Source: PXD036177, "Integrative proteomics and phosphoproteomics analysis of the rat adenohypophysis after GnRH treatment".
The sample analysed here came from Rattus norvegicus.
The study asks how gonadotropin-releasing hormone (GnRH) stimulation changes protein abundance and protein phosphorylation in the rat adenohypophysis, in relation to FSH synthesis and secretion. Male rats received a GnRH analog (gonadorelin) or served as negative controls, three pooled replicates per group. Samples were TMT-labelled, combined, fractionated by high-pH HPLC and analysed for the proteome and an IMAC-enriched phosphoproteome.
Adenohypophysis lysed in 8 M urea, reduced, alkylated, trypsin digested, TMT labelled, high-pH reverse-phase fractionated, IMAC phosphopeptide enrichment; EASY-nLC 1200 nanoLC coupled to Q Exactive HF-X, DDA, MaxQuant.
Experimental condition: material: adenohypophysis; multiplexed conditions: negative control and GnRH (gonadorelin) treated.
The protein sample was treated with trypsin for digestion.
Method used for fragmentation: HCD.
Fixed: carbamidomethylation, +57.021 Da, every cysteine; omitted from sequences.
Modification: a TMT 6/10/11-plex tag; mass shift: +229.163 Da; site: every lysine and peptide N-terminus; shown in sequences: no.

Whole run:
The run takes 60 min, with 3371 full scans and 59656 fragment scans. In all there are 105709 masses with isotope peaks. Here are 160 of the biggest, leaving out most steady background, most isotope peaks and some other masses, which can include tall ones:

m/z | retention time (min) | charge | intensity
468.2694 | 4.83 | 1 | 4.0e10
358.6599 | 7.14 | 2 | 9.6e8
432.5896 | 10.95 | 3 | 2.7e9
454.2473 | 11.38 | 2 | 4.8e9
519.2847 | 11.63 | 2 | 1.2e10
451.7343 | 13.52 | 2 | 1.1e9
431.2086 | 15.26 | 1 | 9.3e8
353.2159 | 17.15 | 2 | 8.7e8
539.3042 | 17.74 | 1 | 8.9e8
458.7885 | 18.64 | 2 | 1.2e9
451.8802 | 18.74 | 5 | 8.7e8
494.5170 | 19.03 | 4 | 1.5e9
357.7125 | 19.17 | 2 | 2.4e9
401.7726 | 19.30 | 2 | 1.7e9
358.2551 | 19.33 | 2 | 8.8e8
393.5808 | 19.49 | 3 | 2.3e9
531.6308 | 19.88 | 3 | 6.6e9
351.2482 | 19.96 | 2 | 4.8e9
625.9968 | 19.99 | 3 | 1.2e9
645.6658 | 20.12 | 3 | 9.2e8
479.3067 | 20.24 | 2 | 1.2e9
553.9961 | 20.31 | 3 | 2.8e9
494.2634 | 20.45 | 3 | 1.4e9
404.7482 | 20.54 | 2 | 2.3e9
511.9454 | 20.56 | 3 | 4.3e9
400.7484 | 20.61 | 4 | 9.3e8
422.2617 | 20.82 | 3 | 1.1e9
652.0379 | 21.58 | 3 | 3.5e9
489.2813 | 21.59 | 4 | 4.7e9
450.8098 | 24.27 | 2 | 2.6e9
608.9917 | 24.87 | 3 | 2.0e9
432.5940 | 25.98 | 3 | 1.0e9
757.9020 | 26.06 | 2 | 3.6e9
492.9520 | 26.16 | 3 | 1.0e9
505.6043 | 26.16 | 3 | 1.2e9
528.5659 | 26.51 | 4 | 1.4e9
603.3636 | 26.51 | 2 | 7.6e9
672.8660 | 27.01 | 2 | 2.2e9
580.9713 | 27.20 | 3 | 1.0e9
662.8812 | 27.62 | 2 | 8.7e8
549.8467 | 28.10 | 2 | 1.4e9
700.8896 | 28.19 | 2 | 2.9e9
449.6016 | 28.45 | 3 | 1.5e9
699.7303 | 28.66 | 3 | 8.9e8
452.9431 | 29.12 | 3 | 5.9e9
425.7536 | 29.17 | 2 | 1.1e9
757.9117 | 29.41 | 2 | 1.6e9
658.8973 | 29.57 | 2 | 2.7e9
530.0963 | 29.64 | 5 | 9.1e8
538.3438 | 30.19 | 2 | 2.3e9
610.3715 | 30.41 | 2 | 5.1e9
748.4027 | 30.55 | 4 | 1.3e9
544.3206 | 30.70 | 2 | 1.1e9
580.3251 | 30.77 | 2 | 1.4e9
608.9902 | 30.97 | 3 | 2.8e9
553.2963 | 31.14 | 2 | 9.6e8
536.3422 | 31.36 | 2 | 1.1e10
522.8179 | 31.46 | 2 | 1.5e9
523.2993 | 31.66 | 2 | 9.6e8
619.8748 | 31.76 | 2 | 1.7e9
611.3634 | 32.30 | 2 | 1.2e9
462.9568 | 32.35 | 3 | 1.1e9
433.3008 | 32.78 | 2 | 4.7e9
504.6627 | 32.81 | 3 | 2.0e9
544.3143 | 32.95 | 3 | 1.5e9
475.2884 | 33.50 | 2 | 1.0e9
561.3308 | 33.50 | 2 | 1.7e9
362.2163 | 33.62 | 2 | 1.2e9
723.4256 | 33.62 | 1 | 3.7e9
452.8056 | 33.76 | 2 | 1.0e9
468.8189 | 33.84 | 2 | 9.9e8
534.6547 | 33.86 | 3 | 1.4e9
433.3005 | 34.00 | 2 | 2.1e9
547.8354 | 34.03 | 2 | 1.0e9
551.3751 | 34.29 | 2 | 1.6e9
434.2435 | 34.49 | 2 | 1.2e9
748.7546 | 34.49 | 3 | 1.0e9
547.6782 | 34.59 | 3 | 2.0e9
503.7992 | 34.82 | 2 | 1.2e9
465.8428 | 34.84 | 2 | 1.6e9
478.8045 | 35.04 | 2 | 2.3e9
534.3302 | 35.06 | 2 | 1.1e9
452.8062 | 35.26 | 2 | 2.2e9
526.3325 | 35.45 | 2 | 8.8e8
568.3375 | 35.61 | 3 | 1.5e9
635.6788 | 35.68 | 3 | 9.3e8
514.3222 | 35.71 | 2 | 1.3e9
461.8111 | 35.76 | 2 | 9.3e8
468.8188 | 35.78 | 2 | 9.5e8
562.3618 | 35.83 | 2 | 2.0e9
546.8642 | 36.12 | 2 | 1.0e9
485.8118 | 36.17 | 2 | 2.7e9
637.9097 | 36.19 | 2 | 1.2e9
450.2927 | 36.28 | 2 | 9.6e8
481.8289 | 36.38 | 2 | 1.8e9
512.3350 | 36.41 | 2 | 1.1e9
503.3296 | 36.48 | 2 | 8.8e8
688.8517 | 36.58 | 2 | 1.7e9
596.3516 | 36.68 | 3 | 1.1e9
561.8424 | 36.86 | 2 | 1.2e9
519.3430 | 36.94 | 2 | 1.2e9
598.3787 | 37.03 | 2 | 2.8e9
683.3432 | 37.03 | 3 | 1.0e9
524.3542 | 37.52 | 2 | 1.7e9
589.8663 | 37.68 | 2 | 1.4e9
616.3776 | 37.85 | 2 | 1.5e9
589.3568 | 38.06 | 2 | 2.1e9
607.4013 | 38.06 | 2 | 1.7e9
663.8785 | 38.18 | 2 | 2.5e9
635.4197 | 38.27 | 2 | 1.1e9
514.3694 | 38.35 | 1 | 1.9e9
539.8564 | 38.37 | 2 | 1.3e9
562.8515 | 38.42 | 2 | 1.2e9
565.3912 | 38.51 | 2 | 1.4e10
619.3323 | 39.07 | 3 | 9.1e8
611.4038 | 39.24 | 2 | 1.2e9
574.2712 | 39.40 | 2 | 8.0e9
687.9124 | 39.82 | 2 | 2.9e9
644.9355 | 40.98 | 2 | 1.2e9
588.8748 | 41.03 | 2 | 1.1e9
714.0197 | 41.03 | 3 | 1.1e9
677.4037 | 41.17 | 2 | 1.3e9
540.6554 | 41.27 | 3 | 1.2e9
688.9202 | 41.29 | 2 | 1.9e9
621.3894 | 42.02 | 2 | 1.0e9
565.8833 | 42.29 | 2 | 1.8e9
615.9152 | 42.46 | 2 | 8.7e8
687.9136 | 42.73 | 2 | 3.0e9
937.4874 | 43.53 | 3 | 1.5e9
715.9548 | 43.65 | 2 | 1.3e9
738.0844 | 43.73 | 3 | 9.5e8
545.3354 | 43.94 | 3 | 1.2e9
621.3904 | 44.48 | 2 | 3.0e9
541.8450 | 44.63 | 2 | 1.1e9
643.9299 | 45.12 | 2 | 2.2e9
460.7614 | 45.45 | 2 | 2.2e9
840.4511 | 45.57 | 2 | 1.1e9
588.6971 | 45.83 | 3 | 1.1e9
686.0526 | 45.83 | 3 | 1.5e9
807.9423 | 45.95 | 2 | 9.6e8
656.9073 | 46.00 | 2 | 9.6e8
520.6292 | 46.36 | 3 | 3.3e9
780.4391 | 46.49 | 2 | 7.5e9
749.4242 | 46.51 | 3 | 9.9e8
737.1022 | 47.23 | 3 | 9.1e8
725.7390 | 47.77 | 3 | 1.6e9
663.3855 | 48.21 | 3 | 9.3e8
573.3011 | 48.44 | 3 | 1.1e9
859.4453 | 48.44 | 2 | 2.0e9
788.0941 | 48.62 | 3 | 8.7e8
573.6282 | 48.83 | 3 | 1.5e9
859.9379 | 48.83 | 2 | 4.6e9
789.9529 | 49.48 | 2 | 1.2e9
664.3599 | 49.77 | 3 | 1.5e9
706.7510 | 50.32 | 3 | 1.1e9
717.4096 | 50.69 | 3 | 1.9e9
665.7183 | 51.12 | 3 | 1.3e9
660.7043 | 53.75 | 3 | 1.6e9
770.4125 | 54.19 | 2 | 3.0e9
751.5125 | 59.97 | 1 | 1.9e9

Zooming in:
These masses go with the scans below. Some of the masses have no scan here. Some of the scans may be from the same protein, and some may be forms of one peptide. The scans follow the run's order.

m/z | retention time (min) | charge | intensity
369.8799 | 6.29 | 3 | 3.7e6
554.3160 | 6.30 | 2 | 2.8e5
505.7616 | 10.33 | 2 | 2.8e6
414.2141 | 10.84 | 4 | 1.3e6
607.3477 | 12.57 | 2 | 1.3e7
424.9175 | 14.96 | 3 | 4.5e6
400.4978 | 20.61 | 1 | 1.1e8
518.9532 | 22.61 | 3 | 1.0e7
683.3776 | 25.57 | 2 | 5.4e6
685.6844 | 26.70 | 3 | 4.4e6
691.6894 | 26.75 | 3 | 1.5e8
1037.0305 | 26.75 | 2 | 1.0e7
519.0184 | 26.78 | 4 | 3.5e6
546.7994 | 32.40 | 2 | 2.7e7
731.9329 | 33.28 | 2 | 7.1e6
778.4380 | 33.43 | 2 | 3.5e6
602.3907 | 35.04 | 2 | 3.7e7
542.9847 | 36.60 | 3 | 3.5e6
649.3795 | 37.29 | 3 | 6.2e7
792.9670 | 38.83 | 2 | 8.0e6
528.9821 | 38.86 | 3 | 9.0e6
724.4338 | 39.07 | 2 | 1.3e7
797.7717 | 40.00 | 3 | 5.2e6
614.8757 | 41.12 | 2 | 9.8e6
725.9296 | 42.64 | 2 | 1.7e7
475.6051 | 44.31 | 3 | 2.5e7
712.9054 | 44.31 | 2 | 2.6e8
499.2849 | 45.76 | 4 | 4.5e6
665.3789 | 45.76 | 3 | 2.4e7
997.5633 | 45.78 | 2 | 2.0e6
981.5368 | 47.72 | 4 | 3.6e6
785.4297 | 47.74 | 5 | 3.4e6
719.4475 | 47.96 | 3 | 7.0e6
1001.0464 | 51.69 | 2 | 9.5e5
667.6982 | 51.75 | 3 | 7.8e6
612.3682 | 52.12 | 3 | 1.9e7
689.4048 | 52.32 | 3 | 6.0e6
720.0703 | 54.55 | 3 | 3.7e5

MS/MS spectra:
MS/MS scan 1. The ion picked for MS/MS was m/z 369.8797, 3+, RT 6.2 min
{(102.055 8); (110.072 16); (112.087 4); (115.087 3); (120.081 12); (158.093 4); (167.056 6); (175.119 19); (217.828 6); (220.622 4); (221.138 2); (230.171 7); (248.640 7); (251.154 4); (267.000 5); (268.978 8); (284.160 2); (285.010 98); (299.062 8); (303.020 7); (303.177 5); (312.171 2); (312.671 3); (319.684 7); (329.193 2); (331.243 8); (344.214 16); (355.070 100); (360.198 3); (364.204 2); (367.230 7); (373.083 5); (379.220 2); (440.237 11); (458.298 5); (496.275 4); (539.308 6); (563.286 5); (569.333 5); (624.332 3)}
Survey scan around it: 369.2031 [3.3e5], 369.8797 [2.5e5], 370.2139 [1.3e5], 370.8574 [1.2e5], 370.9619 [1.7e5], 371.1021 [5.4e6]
Proposed sequence: NPQVHQR
Confidence: confident
Protein: Platelet-activating factor acetylhydrolase 2, cytoplasmic (Pafah2, P83006)
Peak assignments: [(110.072, "imm(H)"), (112.087, "imm(R-NH3)"), (158.093, "y1-NH3"), (175.119, "y1"), (220.622, "y3++"), (230.171, "whole tag"), (303.177, "y2"), (344.214, "b1"), (364.204, "prec-NH3+++"), (440.237, "y3"), (539.308, "y4")]

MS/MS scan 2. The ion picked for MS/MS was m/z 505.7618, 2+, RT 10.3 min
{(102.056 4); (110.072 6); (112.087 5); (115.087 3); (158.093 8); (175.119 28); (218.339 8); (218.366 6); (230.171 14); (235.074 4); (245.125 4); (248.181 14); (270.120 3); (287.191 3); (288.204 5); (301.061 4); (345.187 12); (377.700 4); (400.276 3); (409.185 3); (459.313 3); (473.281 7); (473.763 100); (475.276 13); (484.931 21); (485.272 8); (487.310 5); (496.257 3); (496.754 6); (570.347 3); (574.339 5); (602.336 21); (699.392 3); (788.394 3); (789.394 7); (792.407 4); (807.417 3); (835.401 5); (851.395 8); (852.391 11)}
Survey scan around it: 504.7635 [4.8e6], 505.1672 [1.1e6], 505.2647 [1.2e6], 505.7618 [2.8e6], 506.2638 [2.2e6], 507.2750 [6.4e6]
Proposed sequence: GSIDM(+15.99)SR
Confidence: doubtful
Protein: Platelet-activating factor acetylhydrolase 2, cytoplasmic (Pafah2, P83006), if the peptide is right
Peak assignments: [(112.087, "imm(R-NH3)"), (158.093, "y1-NH3"), (175.119, "y1"), (230.171, "whole tag"), (245.125, "y2-NH3"), (287.191, "b1"), (345.187, "y3-CH4SO"), (409.185, "y3"), (459.313, "a3"), (473.763, "prec-CH4SO++"), (487.310, "b3"), (496.754, "prec-H2O++"), (574.339, "a4"), (602.336, "b4")]

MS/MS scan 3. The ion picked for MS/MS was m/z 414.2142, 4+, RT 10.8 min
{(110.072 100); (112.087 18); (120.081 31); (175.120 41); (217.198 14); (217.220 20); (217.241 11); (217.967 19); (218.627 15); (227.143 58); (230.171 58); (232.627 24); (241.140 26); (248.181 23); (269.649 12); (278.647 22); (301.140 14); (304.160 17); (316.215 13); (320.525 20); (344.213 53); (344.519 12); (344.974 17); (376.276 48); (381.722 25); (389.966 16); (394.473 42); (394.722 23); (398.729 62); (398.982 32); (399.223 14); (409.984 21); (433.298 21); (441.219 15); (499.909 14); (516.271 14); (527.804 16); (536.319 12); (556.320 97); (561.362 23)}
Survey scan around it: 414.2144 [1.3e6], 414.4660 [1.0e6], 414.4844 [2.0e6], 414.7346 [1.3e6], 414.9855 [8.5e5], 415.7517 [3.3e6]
Proposed sequence: RAETACFREER
Confidence: tentative
Next best: RGEVSCFREER [doubtful]
Protein: Serine/threonine-protein kinase MRCK alpha (Cdc42bpa, O54874) (or a close relative), if the peptide is right
Peak assignments for the leading candidate: [(112.087, "imm(R-NH3)"), (120.081, "imm(F)"), (175.120, "y1"), (230.171, "whole tag"), (304.160, "y2")]

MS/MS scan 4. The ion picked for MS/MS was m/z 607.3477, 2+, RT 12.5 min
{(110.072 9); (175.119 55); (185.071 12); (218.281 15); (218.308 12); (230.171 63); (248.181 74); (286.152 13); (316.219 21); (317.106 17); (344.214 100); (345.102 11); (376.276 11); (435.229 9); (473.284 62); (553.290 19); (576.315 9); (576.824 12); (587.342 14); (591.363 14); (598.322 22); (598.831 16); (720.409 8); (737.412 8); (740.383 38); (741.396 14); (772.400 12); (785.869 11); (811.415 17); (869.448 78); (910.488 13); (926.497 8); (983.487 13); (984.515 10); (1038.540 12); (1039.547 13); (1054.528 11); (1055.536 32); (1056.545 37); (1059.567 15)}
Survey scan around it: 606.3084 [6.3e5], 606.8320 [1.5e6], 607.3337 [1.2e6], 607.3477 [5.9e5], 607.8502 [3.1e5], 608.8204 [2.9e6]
Proposed sequence: TQQPGGQLR
Confidence: fairly confident
Protein: WAS/WASL-interacting protein family member 3 (Wipf3, Q9Z0G8)
Peak assignments: [(175.119, "y1"), (230.171, "whole tag"), (473.284, "y4"), (587.342, "b3"), (598.831, "prec-NH3++"), (741.396, "b5"), (926.497, "b7")]
Looks chimeric with: NPPSDAVQR, 2+, precursor 606.83. Ions: b5 740.383, y7 772.400, b6 811.415, y8 869.448, b7 910.488, b8 1038.540

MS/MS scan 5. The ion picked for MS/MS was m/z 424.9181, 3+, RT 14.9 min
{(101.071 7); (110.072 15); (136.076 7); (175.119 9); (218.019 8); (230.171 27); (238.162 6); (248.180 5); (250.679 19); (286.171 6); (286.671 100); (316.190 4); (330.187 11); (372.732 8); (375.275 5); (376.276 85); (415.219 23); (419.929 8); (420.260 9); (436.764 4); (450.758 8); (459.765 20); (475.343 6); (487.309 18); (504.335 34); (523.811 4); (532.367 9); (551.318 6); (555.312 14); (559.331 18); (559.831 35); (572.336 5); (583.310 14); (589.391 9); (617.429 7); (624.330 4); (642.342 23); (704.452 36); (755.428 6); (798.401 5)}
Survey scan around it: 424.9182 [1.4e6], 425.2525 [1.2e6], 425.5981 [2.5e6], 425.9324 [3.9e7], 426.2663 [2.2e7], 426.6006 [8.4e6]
Proposed sequence: unidentified

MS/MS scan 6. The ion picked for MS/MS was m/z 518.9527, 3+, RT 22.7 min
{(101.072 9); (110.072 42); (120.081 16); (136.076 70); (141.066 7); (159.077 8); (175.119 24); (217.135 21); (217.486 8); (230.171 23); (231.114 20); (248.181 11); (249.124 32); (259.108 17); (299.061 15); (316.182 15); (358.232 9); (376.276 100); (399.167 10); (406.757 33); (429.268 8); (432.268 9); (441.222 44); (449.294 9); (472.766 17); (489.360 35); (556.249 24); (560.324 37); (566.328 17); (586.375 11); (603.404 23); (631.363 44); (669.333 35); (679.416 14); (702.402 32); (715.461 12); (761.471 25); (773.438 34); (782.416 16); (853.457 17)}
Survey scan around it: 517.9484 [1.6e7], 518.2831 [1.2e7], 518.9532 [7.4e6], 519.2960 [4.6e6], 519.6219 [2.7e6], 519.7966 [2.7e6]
Proposed sequence: TTQAAAIIDHER
Confidence: confident
Protein: Serine/threonine-protein kinase MRCK alpha (Cdc42bpa, O54874)
Peak assignments: [(101.072, "imm(Q)"), (110.072, "imm(H)"), (175.119, "y1"), (230.171, "whole tag"), (432.268, "b2"), (441.222, "y3"), (556.249, "y4"), (560.324, "b3"), (631.363, "b4"), (669.333, "y5"), (702.402, "b5"), (773.438, "b6"), (782.416, "y6"), (853.457, "y7")]

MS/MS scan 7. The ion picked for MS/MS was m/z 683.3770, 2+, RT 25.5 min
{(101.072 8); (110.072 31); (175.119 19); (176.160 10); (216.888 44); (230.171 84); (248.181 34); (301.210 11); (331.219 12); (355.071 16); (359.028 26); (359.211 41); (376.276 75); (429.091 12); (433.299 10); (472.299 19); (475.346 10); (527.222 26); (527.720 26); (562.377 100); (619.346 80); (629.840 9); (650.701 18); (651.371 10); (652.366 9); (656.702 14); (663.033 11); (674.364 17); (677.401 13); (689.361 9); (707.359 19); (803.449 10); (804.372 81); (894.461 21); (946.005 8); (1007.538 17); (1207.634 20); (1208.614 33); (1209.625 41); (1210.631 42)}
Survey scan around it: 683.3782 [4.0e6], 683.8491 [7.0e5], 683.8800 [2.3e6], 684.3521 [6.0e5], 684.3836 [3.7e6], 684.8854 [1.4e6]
Proposed sequence: ELGCN(+0.98)SVK
Confidence: confident
Protein: protein-ribulosamine 3-kinase (Fn3krp, F7F739)
Peak assignments: [(230.171, "whole tag"), (331.219, "a1"), (359.211, "b1"), (376.276, "y1"), (472.299, "b2"), (475.346, "y2"), (562.377, "y3"), (674.364, "prec-H2O++"), (677.401, "y4"), (689.361, "b4"), (804.372, "b5"), (894.461, "y6"), (1007.538, "y7")]

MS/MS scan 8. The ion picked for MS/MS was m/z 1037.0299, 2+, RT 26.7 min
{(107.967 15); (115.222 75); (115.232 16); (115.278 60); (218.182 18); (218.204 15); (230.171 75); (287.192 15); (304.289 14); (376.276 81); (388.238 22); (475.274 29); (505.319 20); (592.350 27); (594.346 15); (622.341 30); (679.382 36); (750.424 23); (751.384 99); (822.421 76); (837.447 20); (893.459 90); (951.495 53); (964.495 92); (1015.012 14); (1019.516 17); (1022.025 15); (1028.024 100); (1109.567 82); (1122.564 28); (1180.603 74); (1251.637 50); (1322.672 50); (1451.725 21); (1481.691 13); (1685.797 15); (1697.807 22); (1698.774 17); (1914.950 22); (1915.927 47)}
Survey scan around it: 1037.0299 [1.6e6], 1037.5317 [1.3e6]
Proposed sequence: GTSFEAAAASGGSASSEK
Confidence: confident
Protein: Electron transfer flavoprotein subunit alpha, mitochondrial (Etfa, P13803)
Peak assignments: [(230.171, "whole tag"), (287.192, "b1"), (376.276, "y1"), (388.238, "b2"), (475.274, "b3"), (505.319, "y2"), (592.350, "y3"), (594.346, "a4"), (622.341, "b4"), (679.382, "y4"), (750.424, "y5"), (751.384, "b5"), (822.421, "b6"), (837.447, "y6"), (893.459, "b7"), (951.495, "y8"), (964.495, "b8"), (1028.024, "prec-H2O++"), (1109.567, "y10"), (1122.564, "b10"), (1180.603, "y11"), (1251.637, "y12"), (1322.672, "y13"), (1451.725, "y14")]

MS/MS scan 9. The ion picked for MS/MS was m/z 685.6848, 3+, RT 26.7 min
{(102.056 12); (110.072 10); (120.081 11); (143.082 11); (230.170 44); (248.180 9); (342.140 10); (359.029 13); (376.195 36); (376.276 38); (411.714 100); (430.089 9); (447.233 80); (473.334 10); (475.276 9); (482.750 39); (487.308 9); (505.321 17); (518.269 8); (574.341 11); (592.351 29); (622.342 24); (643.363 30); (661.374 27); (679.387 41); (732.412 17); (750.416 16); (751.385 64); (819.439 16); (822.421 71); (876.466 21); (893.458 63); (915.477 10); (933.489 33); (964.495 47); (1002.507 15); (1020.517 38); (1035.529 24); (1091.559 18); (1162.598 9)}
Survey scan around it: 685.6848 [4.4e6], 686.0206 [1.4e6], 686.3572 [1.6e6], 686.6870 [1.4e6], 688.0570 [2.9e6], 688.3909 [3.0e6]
Proposed sequence: GTSFEAAAASGGS(-18.01)ASSEK
Confidence: tentative
Next best: GTSFEAAAASGGSAS(-18.01)SEK [tentative]
Protein: Electron transfer flavoprotein subunit alpha, mitochondrial (Etfa, P13803)
Peak assignments for the leading candidate: [(102.056, "imm(E)"), (120.081, "imm(F)"), (143.082, "AA internal"), (230.170, "whole tag"), (376.276, "y1"), (475.276, "b3"), (487.308, "y2-H2O"), (505.321, "y2"), (574.341, "y3-H2O"), (592.351, "y3"), (622.342, "b4"), (661.374, "y4-H2O"), (679.387, "y4"), (732.412, "y5-H2O"), (750.416, "y5"), (751.385, "b5"), (819.439, "y6"), (822.421, "b6"), (876.466, "y7"), (893.458, "b7"), (915.477, "y8-H2O"), (933.489, "y8"), (964.495, "b8"), (1002.507, "y9-H2O"), (1020.517, "y9"), (1035.529, "b9"), (1091.559, "y10"), (1162.598, "y11")]

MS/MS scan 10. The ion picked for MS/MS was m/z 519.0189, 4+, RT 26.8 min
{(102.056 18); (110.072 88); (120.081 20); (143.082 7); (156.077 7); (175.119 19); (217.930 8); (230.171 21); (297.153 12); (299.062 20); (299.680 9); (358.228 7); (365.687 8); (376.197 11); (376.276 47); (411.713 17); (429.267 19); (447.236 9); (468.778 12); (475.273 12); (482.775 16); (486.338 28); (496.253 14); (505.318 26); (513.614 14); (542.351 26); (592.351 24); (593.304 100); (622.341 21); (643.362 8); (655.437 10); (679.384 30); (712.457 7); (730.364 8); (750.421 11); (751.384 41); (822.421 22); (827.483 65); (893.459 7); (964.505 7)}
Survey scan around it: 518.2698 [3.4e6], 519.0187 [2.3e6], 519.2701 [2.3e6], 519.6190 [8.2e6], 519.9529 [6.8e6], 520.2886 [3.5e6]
The same neutral mass as scan 8, in a different charge state and at about the same time. The peaks in common include that scan's b6, b7, b8, y1, y2, y3, y4 and y5.
Proposed sequence: GTSFEAAAASGGSASSEK
Confidence: confident
Protein: Electron transfer flavoprotein subunit alpha, mitochondrial (Etfa, P13803)
Peak assignments: [(102.056, "imm(E)"), (120.081, "imm(F)"), (230.171, "whole tag"), (376.276, "y1"), (475.273, "b3"), (505.318, "y2"), (592.351, "y3"), (622.341, "b4"), (679.384, "y4"), (750.421, "y5"), (751.384, "b5"), (822.421, "b6"), (893.459, "b7"), (964.505, "b8")]

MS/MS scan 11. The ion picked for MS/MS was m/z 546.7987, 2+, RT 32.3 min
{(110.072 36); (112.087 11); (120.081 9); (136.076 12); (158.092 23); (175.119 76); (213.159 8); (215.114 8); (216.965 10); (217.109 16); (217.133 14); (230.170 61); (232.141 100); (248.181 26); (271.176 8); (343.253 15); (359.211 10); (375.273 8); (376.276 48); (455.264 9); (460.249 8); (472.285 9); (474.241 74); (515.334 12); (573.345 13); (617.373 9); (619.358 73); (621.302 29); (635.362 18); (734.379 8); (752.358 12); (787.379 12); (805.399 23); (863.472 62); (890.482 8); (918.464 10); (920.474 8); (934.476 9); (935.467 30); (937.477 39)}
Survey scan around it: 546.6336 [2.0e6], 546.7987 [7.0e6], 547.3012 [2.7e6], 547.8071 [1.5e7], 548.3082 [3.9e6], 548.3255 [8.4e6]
Proposed sequence: EDFPSLR
Confidence: fairly confident
Protein: T-kininogen 1 (Map1, P01048)
Peak assignments: [(112.087, "imm(R-NH3)"), (120.081, "imm(F)"), (158.092, "y1-NH3"), (175.119, "y1"), (230.170, "whole tag"), (271.176, "y2-NH3"), (359.211, "b1"), (455.264, "y4-NH3"), (472.285, "y4"), (474.241, "b2"), (619.358, "y5"), (621.302, "b3"), (734.379, "y6"), (787.379, "b5-H2O"), (805.399, "b5"), (890.482, "a6"), (918.464, "b6")]

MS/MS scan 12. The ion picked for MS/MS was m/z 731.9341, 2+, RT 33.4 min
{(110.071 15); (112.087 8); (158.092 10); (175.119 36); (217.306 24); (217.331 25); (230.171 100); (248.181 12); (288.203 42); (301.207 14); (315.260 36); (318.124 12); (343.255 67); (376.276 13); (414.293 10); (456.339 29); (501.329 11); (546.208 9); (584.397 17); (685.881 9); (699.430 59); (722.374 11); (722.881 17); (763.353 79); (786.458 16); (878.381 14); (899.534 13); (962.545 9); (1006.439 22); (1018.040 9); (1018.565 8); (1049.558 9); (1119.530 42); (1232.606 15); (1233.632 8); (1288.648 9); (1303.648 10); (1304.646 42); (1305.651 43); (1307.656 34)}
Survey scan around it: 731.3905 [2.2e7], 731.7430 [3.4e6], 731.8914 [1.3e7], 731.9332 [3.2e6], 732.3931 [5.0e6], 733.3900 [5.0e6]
Proposed sequence: AISGPLPAPASPR
Confidence: fairly confident
Protein: WAS/WASL-interacting protein family member 3 (Wipf3, Q9Z0G8)
Peak assignments: [(112.087, "imm(R-NH3)"), (158.092, "y1-NH3"), (175.119, "y1"), (230.171, "whole tag"), (301.207, "b1"), (414.293, "b2"), (501.329, "b3"), (962.545, "y10"), (1049.558, "y11")]
Looks chimeric with: ILQDSLGGNCR, 2+, precursor 731.39. Ions: b2 456.339, b3 584.397, b4 699.430, y7 763.353, b5 786.458, y8 878.381, y9 1006.439, y10 1119.530

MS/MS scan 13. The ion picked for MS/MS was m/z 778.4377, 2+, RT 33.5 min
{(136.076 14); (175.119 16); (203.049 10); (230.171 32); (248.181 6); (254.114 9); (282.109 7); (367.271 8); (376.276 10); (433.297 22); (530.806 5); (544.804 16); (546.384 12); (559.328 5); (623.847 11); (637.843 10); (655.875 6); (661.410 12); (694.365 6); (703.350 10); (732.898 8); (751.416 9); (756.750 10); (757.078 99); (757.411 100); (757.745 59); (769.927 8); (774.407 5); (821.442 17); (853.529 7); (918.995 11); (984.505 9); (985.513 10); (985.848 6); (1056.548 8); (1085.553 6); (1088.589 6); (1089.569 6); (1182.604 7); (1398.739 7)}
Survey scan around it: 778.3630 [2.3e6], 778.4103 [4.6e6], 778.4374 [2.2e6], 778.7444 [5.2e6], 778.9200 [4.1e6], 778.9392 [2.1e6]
Proposed sequence: SQEEPIQQLVR
Confidence: tentative
Protein: Probable RNA polymerase II nuclear localization protein SLC7A6OS (Slc7a6os, A6IYW4), if the peptide is right
Peak assignments: [(175.119, "y1"), (230.171, "whole tag"), (703.350, "b4"), (769.927, "prec-NH3++"), (853.529, "y7")]

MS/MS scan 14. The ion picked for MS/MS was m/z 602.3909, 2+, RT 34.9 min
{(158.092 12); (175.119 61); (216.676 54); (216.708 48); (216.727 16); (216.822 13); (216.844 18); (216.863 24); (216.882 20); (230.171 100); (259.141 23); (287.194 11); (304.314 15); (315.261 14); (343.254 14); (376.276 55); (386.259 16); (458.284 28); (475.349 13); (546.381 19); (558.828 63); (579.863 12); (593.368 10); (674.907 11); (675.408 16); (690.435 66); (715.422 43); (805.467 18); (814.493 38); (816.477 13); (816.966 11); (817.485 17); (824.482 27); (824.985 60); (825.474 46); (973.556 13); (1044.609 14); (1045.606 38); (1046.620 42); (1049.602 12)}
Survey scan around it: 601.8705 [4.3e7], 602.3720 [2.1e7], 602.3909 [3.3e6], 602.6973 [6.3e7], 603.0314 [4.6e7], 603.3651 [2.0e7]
Proposed sequence: unidentified

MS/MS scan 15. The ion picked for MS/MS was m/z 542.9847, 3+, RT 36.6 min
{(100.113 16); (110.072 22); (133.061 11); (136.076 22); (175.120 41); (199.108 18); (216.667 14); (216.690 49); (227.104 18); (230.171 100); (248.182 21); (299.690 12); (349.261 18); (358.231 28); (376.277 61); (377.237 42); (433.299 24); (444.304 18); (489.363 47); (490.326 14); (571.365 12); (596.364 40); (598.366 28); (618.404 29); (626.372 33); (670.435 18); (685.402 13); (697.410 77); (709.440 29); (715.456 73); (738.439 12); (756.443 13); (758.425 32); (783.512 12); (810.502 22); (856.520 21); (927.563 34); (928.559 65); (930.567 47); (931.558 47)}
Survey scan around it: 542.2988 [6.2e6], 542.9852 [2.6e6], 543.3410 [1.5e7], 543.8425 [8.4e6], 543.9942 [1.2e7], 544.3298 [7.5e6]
Proposed sequence: GVVESGLASPAAIAR
Confidence: fairly confident
Protein: Ankyrin repeat and LEM domain-containing protein 2 (Ankle2, Q7TP65)
Peak assignments: [(175.120, "y1"), (230.171, "whole tag"), (299.690, "y6++"), (596.364, "b4-H2O"), (598.366, "y6"), (685.402, "y7"), (738.439, "y8-H2O"), (756.443, "y8"), (758.425, "b6")]

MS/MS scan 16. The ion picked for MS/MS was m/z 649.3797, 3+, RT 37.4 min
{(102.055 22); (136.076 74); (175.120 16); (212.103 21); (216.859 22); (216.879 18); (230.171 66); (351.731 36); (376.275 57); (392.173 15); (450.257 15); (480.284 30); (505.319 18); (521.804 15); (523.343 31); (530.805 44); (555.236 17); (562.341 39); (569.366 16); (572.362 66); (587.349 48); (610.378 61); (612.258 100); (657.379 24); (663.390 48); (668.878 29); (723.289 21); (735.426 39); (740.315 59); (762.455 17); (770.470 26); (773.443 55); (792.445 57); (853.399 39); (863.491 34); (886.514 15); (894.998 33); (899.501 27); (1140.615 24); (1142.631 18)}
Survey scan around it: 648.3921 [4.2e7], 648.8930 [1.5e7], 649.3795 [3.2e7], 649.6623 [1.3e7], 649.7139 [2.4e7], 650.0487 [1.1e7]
Proposed sequence: KDGAETLYSFK
Confidence: confident
Protein: T-kininogen 1 (Map1, P01048) (or a close relative)
Peak assignments: [(102.055, "imm(E)"), (136.076, "imm(Y)"), (230.171, "whole tag"), (351.731, "b2++"), (376.275, "y1"), (480.284, "b5++"), (521.804, "b6-H2O++"), (523.343, "y2"), (530.805, "b6++"), (587.349, "b7++"), (610.378, "y3"), (668.878, "b8++"), (773.443, "y4"), (886.514, "y5")]
Looks chimeric with: LASAYGATELQGYCGR, 3+, precursor 649.33. Ions: y1 175.120, y3 392.173, y4 555.236, b4 572.362, y5 612.258, b5 735.426, y6 740.315, b6 792.445, y7 853.399

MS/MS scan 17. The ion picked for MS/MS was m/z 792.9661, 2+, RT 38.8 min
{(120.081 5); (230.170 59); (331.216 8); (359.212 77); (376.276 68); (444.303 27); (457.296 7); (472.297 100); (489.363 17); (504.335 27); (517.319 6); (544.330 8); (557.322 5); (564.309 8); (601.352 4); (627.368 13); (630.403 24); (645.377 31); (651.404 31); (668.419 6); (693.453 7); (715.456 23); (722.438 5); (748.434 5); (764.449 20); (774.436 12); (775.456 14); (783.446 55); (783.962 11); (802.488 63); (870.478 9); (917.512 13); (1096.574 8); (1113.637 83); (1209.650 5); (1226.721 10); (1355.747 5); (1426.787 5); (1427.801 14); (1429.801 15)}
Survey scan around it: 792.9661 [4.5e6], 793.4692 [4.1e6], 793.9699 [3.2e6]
Proposed sequence: EIPVDSPELK
Confidence: confident
Protein: T-kininogen 1 (Map1, P01048)
Peak assignments: [(230.170, "whole tag"), (331.216, "a1"), (359.212, "b1"), (376.276, "y1"), (444.303, "a2"), (472.297, "b2"), (489.363, "y2"), (557.322, "y8++"), (668.419, "b4"), (715.456, "y4"), (783.446, "b5"), (783.962, "prec-H2O++"), (802.488, "y5"), (870.478, "b6"), (917.512, "y6"), (1096.574, "b8"), (1113.637, "y8"), (1209.650, "b9"), (1226.721, "y9")]

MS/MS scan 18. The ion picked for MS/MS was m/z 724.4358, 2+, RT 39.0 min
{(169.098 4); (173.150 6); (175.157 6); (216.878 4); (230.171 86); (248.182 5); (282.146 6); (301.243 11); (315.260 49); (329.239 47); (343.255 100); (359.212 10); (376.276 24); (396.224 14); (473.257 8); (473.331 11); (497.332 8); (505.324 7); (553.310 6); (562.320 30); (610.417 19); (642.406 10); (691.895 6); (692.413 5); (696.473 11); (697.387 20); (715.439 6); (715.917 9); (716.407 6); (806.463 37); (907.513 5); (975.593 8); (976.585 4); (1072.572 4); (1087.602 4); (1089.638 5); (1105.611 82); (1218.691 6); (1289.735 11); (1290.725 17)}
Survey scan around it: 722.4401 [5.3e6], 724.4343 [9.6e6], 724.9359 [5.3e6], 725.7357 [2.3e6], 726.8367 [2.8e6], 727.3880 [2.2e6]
Proposed sequence: IPTTPGFEK
Confidence: confident
Protein: protein-ribulosamine 3-kinase (Fn3krp, F7F739)
Peak assignments: [(230.171, "whole tag"), (315.260, "a1"), (343.255, "b1"), (376.276, "y1"), (505.324, "y2"), (553.310, "y8++"), (642.406, "b4"), (715.917, "prec-NH3++"), (806.463, "y5"), (907.513, "y6"), (1087.602, "y8-H2O"), (1105.611, "y8")]

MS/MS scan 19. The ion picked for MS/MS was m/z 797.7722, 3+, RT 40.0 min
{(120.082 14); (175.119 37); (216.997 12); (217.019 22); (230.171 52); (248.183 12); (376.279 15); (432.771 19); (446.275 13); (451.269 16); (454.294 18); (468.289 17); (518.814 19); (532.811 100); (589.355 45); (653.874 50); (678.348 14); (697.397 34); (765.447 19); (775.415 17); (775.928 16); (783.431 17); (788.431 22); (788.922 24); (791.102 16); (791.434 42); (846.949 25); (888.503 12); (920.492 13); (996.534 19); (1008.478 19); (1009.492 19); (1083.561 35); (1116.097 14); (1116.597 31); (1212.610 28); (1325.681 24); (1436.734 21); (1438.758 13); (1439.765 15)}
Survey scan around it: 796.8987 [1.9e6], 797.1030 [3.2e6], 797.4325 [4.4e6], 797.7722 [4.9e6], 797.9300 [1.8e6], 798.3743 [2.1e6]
Proposed sequence: KYNAELESGNQFVLYR as its M+2 isotope
Confidence: confident
Protein: T-kininogen 1 (Map1, P01048)
Peak assignments: [(120.082, "imm(F)"), (175.119, "y1"), (230.171, "whole tag"), (432.771, "b3++"), (451.269, "y3"), (468.289, "b4++"), (532.811, "b5++"), (589.355, "b6++"), (653.874, "b7++"), (697.397, "y5"), (791.102, "prec-H2O+++"), (791.434, "prec-NH3+++"), (846.949, "b11++"), (920.492, "b12++"), (996.534, "y8"), (1083.561, "y9"), (1212.610, "y10"), (1325.681, "y11"), (1436.734, "y12-H2O")]

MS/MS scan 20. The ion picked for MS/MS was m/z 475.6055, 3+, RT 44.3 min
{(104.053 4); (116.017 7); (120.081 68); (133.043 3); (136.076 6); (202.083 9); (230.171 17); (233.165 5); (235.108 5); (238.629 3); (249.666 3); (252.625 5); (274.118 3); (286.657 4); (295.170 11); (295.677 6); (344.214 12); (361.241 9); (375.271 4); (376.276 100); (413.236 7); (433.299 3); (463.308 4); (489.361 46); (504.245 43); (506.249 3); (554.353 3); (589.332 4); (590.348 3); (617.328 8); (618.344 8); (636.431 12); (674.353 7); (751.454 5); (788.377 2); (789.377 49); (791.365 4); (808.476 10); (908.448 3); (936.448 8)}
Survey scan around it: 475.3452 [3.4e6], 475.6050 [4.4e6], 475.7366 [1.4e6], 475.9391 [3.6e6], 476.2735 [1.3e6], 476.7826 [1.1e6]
Proposed sequence: NCIGDFLK
Confidence: confident
Protein: Cullin-associated NEDD8-dissociated protein 1 (Cand1, P97536)
Peak assignments: [(120.081, "imm(F)"), (133.043, "imm(C(cam))"), (230.171, "whole tag"), (344.214, "b1"), (376.276, "y1"), (489.361, "y2"), (504.245, "b2"), (589.332, "a3"), (617.328, "b3"), (636.431, "y3"), (674.353, "b4"), (751.454, "y4"), (789.377, "b5"), (808.476, "y5"), (908.448, "a6"), (936.448, "b6")]

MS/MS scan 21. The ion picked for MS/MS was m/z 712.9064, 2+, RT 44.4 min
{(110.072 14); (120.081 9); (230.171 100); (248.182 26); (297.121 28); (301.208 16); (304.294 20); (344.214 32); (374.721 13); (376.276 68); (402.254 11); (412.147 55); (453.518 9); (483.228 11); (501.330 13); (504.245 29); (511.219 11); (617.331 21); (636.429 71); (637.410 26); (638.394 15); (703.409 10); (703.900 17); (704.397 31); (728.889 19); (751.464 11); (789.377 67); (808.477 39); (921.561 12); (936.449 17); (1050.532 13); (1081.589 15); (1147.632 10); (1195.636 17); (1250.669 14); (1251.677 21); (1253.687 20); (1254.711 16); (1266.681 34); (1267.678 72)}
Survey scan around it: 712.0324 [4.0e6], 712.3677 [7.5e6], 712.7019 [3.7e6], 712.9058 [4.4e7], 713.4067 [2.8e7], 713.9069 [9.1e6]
Same neutral mass as scan 20, at another charge and at about the same time. Shared peaks include that scan's b2, b3, b5, b6, y1, y3, y4 and y5.
Proposed sequence: NCIGDFLK
Confidence: confident
Protein: Cullin-associated NEDD8-dissociated protein 1 (Cand1, P97536)
Peak assignments: [(120.081, "imm(F)"), (230.171, "whole tag"), (344.214, "b1"), (376.276, "y1"), (504.245, "b2"), (617.331, "b3"), (636.429, "y3"), (703.900, "prec-H2O++"), (704.397, "prec-NH3++"), (751.464, "y4"), (789.377, "b5"), (808.477, "y5"), (921.561, "y6"), (936.449, "b6"), (1081.589, "y7")]

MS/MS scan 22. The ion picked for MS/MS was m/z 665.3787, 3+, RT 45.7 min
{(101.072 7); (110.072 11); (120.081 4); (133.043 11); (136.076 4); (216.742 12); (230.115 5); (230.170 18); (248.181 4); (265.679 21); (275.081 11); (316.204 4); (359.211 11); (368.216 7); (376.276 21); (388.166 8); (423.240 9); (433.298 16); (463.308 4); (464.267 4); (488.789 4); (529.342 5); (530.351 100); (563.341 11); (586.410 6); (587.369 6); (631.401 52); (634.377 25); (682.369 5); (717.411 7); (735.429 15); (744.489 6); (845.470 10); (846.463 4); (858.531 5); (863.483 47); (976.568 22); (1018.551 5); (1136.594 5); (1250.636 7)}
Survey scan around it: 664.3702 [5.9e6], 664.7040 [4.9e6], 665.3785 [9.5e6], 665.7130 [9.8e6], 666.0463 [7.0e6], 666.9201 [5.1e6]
Proposed sequence: FSVATQICNITPGK
Confidence: confident
Protein: T-kininogen 1 (Map1, P01048) (or a close relative)
Peak assignments: [(101.072, "imm(Q)"), (120.081, "imm(F)"), (133.043, "imm(C(cam))"), (230.115, "TQ internal"), (230.170, "whole tag"), (265.679, "y3++"), (275.081, "CN internal"), (316.204, "y4++"), (376.276, "y1"), (388.166, "ICN internal"), (433.298, "y2"), (464.267, "b2"), (530.351, "y3"), (563.341, "b3"), (631.401, "y4"), (634.377, "b4"), (717.411, "b5-H2O"), (735.429, "b5"), (744.489, "y5"), (845.470, "b6-H2O"), (846.463, "b6-NH3"), (858.531, "y6"), (863.483, "b6"), (976.568, "b7"), (1018.551, "y7"), (1136.594, "b8"), (1250.636, "b9")]

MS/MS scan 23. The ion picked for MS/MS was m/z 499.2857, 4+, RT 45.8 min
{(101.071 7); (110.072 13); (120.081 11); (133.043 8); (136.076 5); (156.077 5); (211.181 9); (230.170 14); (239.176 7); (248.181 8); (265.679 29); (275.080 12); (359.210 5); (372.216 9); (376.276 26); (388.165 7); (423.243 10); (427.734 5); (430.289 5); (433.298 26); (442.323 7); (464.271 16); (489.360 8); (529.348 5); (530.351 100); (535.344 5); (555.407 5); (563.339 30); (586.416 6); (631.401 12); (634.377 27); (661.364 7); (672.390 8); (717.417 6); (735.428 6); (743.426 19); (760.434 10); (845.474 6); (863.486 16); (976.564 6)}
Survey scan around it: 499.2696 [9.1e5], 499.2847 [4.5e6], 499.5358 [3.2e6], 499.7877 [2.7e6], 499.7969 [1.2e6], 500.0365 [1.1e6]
The same neutral mass as scan 22, in a different charge state and at about the same time. The peaks in common include that scan's b5, b6, b7, y1, y2, y3, y3++ and y4.
Proposed sequence: FSVATQICNITPGK
Confidence: confident
Protein: T-kininogen 1 (Map1, P01048) (or a close relative)
Peak assignments: [(101.071, "imm(Q)"), (120.081, "imm(F)"), (133.043, "imm(C(cam))"), (230.170, "whole tag"), (265.679, "y3++"), (275.080, "CN internal"), (376.276, "y1"), (388.165, "ICN internal"), (433.298, "y2"), (464.271, "b2"), (530.351, "y3"), (535.344, "a3"), (563.339, "b3"), (631.401, "y4"), (634.377, "b4"), (717.417, "b5-H2O"), (735.428, "b5"), (845.474, "b6-H2O"), (863.486, "b6"), (976.564, "b7")]

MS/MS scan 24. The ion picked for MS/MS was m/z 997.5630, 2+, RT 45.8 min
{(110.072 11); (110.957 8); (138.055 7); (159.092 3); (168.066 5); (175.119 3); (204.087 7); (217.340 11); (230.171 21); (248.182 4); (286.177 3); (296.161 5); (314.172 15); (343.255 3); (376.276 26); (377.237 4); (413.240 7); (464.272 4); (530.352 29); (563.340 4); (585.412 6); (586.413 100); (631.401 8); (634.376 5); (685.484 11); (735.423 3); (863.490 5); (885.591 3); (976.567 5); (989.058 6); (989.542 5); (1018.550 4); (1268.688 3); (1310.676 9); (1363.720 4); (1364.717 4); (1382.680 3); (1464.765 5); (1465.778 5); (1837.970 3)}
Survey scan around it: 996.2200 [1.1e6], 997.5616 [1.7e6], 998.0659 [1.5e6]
Same neutral mass as scan 23, in a different charge state and at about the same time. Shared peaks include that scan's b3, b4, b5, b6, b7, y1, y3 and y4.
Proposed sequence: FSVATQICNITPGK
Confidence: confident
Protein: T-kininogen 1 (Map1, P01048) (or a close relative)
Peak assignments: [(230.171, "whole tag"), (376.276, "y1"), (377.237, "b1"), (464.272, "b2"), (530.352, "y3"), (563.340, "b3"), (631.401, "y4"), (634.376, "b4"), (735.423, "b5"), (863.490, "b6"), (976.567, "b7"), (989.058, "prec-NH3++"), (1018.550, "y7"), (1363.720, "b10"), (1364.717, "b10 13C"), (1464.765, "b11"), (1465.778, "b11 13C")]

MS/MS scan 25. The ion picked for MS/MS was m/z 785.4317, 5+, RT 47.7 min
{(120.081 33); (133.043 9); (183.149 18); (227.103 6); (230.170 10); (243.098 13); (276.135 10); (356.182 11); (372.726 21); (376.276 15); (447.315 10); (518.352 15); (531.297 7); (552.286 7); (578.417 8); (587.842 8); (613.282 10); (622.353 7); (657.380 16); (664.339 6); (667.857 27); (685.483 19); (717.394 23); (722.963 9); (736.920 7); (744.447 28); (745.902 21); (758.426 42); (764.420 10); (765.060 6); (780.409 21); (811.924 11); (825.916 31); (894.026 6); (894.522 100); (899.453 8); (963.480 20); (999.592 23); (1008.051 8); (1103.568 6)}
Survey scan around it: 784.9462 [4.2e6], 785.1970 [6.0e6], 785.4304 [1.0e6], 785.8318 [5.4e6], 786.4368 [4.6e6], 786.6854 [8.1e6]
Proposed sequence: KTEEDLCVGCFQPIPMDSSDLKPVLK
Confidence: confident
Protein: T-kininogen 1 (Map1, P01048) (or a close relative)
Peak assignments: [(120.081, "imm(F)"), (133.043, "imm(C(cam))"), (230.170, "whole tag"), (276.135, "FQ internal"), (376.276, "y1"), (531.297, "b5++"), (578.417, "y6++"), (587.842, "b6++"), (667.857, "b7++"), (685.483, "y4"), (717.394, "b8++"), (722.963, "y9++"), (745.902, "b9++"), (825.916, "b10++"), (894.522, "y12++"), (899.453, "b11++"), (963.480, "b12++"), (999.592, "y14++")]

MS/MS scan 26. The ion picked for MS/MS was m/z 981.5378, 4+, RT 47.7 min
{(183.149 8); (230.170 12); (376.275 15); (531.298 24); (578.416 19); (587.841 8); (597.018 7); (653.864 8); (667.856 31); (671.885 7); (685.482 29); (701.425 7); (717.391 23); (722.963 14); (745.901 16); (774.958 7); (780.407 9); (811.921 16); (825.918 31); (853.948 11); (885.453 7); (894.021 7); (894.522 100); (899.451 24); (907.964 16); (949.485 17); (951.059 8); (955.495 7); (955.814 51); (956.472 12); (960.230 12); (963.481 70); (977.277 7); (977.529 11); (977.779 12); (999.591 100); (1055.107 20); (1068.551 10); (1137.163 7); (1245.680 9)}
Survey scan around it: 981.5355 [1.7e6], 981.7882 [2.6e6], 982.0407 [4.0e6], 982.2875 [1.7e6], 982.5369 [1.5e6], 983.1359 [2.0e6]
Same neutral mass as scan 25, in a different charge state and at about the same time. The peaks in common include that scan's b11++, b12++, y1, y4, y6++, y9++, y12++ and y14++.
Proposed sequence: KTEEDLCVGCFQPIPMDSSDLKPVLK
Confidence: confident
Protein: T-kininogen 1 (Map1, P01048) (or a close relative)
Peak assignments: [(230.170, "whole tag"), (376.275, "y1"), (531.298, "b5++"), (578.416, "y6++"), (587.841, "b6++"), (667.856, "b7++"), (685.482, "y4"), (717.391, "b8++"), (722.963, "y9++"), (745.901, "b9++"), (825.918, "b10++"), (894.522, "y12++"), (899.451, "b11++"), (951.059, "y13++"), (963.481, "b12++"), (977.277, "prec-NH3++++"), (977.529, "prec-NH3++++ 13C"), (977.779, "prec-NH3++++ 13C2"), (999.591, "y14++"), (1055.107, "y15-NH3++"), (1068.551, "b14++"), (1137.163, "y16++"), (1245.680, "y18++")]

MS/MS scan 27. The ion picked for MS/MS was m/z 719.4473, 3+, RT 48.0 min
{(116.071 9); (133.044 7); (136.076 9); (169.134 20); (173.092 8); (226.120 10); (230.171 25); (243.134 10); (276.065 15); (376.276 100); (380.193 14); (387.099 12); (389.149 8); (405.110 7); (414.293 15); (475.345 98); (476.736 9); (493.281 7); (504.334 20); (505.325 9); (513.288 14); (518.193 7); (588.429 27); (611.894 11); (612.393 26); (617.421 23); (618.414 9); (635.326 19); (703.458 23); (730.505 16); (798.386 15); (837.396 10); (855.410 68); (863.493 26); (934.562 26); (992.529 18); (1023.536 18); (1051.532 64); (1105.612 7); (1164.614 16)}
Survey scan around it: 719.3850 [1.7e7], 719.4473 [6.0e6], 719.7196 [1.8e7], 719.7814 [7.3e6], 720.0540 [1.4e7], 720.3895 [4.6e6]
Proposed sequence: ALPTPPGAPGPQIILQK
Confidence: fairly confident
Protein: WAS/WASL-interacting protein family member 3 (Wipf3, Q9Z0G8)
Peak assignments: [(226.120, "PGA internal"), (230.171, "whole tag"), (376.276, "y1"), (380.193, "PGPQ internal"), (414.293, "b2"), (493.281, "PGPQI internal"), (504.334, "y2"), (611.894, "y9++"), (612.393, "b4"), (617.421, "y3"), (730.505, "y4"), (934.562, "b8")]

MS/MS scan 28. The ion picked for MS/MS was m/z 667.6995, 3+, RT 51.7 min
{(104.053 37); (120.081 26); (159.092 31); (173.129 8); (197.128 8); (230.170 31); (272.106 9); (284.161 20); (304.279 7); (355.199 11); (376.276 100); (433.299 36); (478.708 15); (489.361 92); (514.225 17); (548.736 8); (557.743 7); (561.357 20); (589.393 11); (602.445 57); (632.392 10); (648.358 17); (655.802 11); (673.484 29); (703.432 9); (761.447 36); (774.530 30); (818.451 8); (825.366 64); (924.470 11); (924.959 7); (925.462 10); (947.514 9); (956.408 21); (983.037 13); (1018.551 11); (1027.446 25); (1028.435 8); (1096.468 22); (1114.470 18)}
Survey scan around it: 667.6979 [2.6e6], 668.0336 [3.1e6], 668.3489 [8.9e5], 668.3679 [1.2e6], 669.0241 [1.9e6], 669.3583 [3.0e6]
Proposed sequence: M(+15.99)FDGEMASLTAILK
Confidence: confident
Protein: protein-ribulosamine 3-kinase (Fn3krp, F7F739)
Peak assignments: [(104.053, "imm(M)"), (120.081, "imm(F)"), (230.170, "whole tag"), (376.276, "y1"), (489.361, "y2"), (602.445, "y3"), (673.484, "y4"), (774.530, "y5"), (825.366, "b5"), (956.408, "b6"), (1027.446, "b7"), (1096.468, "b8-H2O"), (1114.470, "b8")]

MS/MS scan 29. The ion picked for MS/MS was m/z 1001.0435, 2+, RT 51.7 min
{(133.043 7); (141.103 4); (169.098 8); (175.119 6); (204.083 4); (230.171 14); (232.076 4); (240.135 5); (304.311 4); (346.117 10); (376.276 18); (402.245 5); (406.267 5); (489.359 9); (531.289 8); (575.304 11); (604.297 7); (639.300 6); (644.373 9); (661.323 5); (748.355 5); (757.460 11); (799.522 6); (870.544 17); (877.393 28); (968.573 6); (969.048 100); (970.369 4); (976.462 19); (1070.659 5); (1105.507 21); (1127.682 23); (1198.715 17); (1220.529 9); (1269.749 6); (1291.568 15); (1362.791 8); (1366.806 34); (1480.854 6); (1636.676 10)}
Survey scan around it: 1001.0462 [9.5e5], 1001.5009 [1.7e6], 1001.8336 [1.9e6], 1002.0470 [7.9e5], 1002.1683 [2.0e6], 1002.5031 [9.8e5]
Proposed sequence: M(+15.99)FDGEMASLTAILK
Confidence: tentative
Protein: protein-ribulosamine 3-kinase (Fn3krp, F7F739), if the peptide is right
Peak assignments: [(230.171, "whole tag"), (376.276, "y1"), (489.359, "y2"), (575.304, "b3-CH4SO"), (639.300, "b3"), (644.373, "y10-H2O++"), (969.048, "prec-CH4SO++"), (1362.791, "y11")]

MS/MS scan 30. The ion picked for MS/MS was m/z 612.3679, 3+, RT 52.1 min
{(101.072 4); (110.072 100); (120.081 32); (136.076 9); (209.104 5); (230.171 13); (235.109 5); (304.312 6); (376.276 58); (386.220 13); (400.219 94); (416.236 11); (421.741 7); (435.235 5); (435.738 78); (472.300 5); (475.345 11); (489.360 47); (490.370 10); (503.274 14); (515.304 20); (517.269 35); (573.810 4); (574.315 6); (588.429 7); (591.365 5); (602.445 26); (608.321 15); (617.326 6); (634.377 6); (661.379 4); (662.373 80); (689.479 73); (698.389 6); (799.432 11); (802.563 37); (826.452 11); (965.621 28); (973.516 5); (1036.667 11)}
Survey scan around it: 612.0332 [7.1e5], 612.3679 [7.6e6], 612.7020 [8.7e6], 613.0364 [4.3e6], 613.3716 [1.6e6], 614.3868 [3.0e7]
Proposed sequence: ADVFHAYLSLLK
Confidence: confident
Protein: Cullin-associated NEDD8-dissociated protein 1 (Cand1, P97536)
Peak assignments: [(110.072, "imm(H)"), (120.081, "imm(F)"), (136.076, "imm(Y)"), (209.104, "HA internal"), (230.171, "whole tag"), (235.109, "AY internal"), (376.276, "y1"), (400.219, "b5++"), (416.236, "b2"), (435.738, "b6++"), (489.360, "y2"), (515.304, "b3"), (517.269, "b7++"), (573.810, "b8++"), (602.445, "y3"), (608.321, "b9-H2O++"), (617.326, "b9++"), (634.377, "a4"), (662.373, "b4"), (689.479, "y4"), (799.432, "b5"), (802.563, "y5"), (965.621, "y6"), (1036.667, "y7")]

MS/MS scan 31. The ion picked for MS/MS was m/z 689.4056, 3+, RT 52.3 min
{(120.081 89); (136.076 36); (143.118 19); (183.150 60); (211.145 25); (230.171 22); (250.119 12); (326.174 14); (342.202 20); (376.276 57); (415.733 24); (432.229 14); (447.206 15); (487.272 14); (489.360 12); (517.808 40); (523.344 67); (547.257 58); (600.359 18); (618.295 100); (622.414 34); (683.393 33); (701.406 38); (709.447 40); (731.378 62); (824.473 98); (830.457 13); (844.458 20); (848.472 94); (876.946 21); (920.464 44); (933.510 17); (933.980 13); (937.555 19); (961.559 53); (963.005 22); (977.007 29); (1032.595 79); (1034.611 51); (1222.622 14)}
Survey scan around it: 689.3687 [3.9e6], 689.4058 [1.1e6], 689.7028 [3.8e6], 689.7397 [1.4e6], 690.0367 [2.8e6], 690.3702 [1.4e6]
Proposed sequence: EQLTFLAPLN(+0.98)SVFK
Confidence: confident
Protein: Transforming growth factor-beta-induced protein ig-h3 (Tgfbi, D4A8G5)
Peak assignments: [(120.081, "imm(F)"), (183.150, "PL-CO internal"), (211.145, "PL internal"), (230.171, "whole tag"), (326.174, "PLN(+0.98) internal"), (376.276, "y1"), (487.272, "b2"), (517.808, "y7++"), (523.344, "y2"), (600.359, "b3"), (622.414, "y3"), (701.406, "b4"), (709.447, "y4"), (824.473, "y5"), (830.457, "b5-H2O"), (848.472, "b5"), (937.555, "y6"), (961.559, "b6"), (1032.595, "b7"), (1034.611, "y7")]

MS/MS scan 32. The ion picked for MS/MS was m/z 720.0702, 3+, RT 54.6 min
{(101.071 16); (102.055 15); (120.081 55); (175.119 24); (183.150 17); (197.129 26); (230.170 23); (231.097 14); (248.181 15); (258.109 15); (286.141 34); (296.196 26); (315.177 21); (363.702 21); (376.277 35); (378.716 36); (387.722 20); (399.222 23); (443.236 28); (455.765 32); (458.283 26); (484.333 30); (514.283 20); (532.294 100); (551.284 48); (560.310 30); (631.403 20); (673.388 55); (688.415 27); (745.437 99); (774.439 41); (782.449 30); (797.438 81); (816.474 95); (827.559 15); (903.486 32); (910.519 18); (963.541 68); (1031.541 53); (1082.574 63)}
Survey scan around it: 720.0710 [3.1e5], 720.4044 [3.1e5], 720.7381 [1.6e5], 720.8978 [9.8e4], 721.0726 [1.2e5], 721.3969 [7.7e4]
Proposed sequence: GGSTPPALGDLFAGGFPVLR
Confidence: confident
Protein: WAS/WASL-interacting protein family member 3 (Wipf3, Q9Z0G8)
Peak assignments: [(120.081, "imm(F)"), (175.119, "y1"), (197.129, "PV internal"), (230.170, "whole tag"), (286.141, "STP internal"), (399.222, "LGDL internal"), (514.283, "b4-H2O"), (532.294, "b4"), (551.284, "PPALGD internal"), (688.415, "y6"), (745.437, "y7"), (797.438, "b7"), (816.474, "y8"), (910.519, "b8"), (963.541, "y9"), (1082.574, "b10")]

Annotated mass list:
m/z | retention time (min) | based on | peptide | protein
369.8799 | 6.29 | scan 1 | NPQVHQR | Pafah2
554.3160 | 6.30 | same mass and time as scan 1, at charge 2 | NPQVHQR | Pafah2
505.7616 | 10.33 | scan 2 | GSIDM(+15.99)SR (only a guess) | Pafah2, if the peptide is right
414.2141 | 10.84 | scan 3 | RAETACFREER (only a guess) | Cdc42bpa (or a close relative), if the peptide is right
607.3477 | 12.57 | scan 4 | TQQPGGQLR | Wipf3
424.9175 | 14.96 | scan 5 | not assigned | -
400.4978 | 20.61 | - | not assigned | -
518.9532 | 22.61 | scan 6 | TTQAAAIIDHER | Cdc42bpa
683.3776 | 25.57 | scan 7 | ELGCN(+0.98)SVK | Fn3krp
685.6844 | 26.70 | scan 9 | GTSFEAAAASGGS(-18.01)ASSEK (site uncertain) | Etfa
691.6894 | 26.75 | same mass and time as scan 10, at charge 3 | GTSFEAAAASGGSASSEK | Etfa
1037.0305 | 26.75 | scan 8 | GTSFEAAAASGGSASSEK | Etfa
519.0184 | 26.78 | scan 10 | GTSFEAAAASGGSASSEK | Etfa
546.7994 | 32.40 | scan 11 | EDFPSLR | Map1
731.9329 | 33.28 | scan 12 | AISGPLPAPASPR | Wipf3
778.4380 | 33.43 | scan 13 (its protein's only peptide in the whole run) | SQEEPIQQLVR (uncertain) | Slc7a6os, if the peptide is right (rests on one peptide)
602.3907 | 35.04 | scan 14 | not assigned | -
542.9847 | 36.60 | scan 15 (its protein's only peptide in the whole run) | GVVESGLASPAAIAR | Ankle2 (rests on one peptide)
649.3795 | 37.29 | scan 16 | KDGAETLYSFK | Map1 (or a close relative)
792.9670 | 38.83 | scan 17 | EIPVDSPELK | Map1
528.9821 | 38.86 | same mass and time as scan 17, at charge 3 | EIPVDSPELK | Map1
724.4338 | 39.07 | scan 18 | IPTTPGFEK | Fn3krp
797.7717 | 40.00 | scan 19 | KYNAELESGNQFVLYR as its M+2 isotope | Map1
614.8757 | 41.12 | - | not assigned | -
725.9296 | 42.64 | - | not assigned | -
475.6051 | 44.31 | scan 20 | NCIGDFLK | Cand1
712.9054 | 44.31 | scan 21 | NCIGDFLK | Cand1
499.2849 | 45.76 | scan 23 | FSVATQICNITPGK | Map1 (or a close relative)
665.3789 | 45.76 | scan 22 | FSVATQICNITPGK | Map1 (or a close relative)
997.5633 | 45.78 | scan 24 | FSVATQICNITPGK | Map1 (or a close relative)
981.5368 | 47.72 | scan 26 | KTEEDLCVGCFQPIPMDSSDLKPVLK | Map1 (or a close relative)
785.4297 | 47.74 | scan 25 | KTEEDLCVGCFQPIPMDSSDLKPVLK | Map1 (or a close relative)
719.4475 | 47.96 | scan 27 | ALPTPPGAPGPQIILQK | Wipf3
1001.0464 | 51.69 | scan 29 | M(+15.99)FDGEMASLTAILK (uncertain) | Fn3krp, if the peptide is right
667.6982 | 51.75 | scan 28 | M(+15.99)FDGEMASLTAILK | Fn3krp
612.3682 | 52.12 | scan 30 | ADVFHAYLSLLK | Cand1
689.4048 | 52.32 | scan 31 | EQLTFLAPLN(+0.98)SVFK | Tgfbi
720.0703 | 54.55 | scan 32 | GGSTPPALGDLFAGGFPVLR | Wipf3

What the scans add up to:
- Scans 4, 12, 27 and 32: 4 peptides of WAS/WASL-interacting protein family member 3 (Wipf3, Q9Z0G8). These scans cover residues 92-111, 140-152, 356-372 and 403-411 of its 485 residues.
- Scans 7, 18 and 28: 3 peptides of protein-ribulosamine 3-kinase (Fn3krp, F7F739). These scans cover residues 534-541, 577-590 and 793-801 of its 835 residues. Scan 29 may belong here too.
- Scans 11, 16, 17, 19, 22, 23, 24, 25 and 26: 6 peptides of T-kininogen 1 (Map1, P01048). These scans cover residues 43-58, 65-75, 118-131, 135-160, 208-214 and 269-278 of its 430 residues. 3 of the peptides could also come from a close relative.
- Scans 20, 21 and 30: 2 peptides of Cullin-associated NEDD8-dissociated protein 1 (Cand1, P97536). These scans cover residues 392-403 and 1006-1013 of its 1230 residues.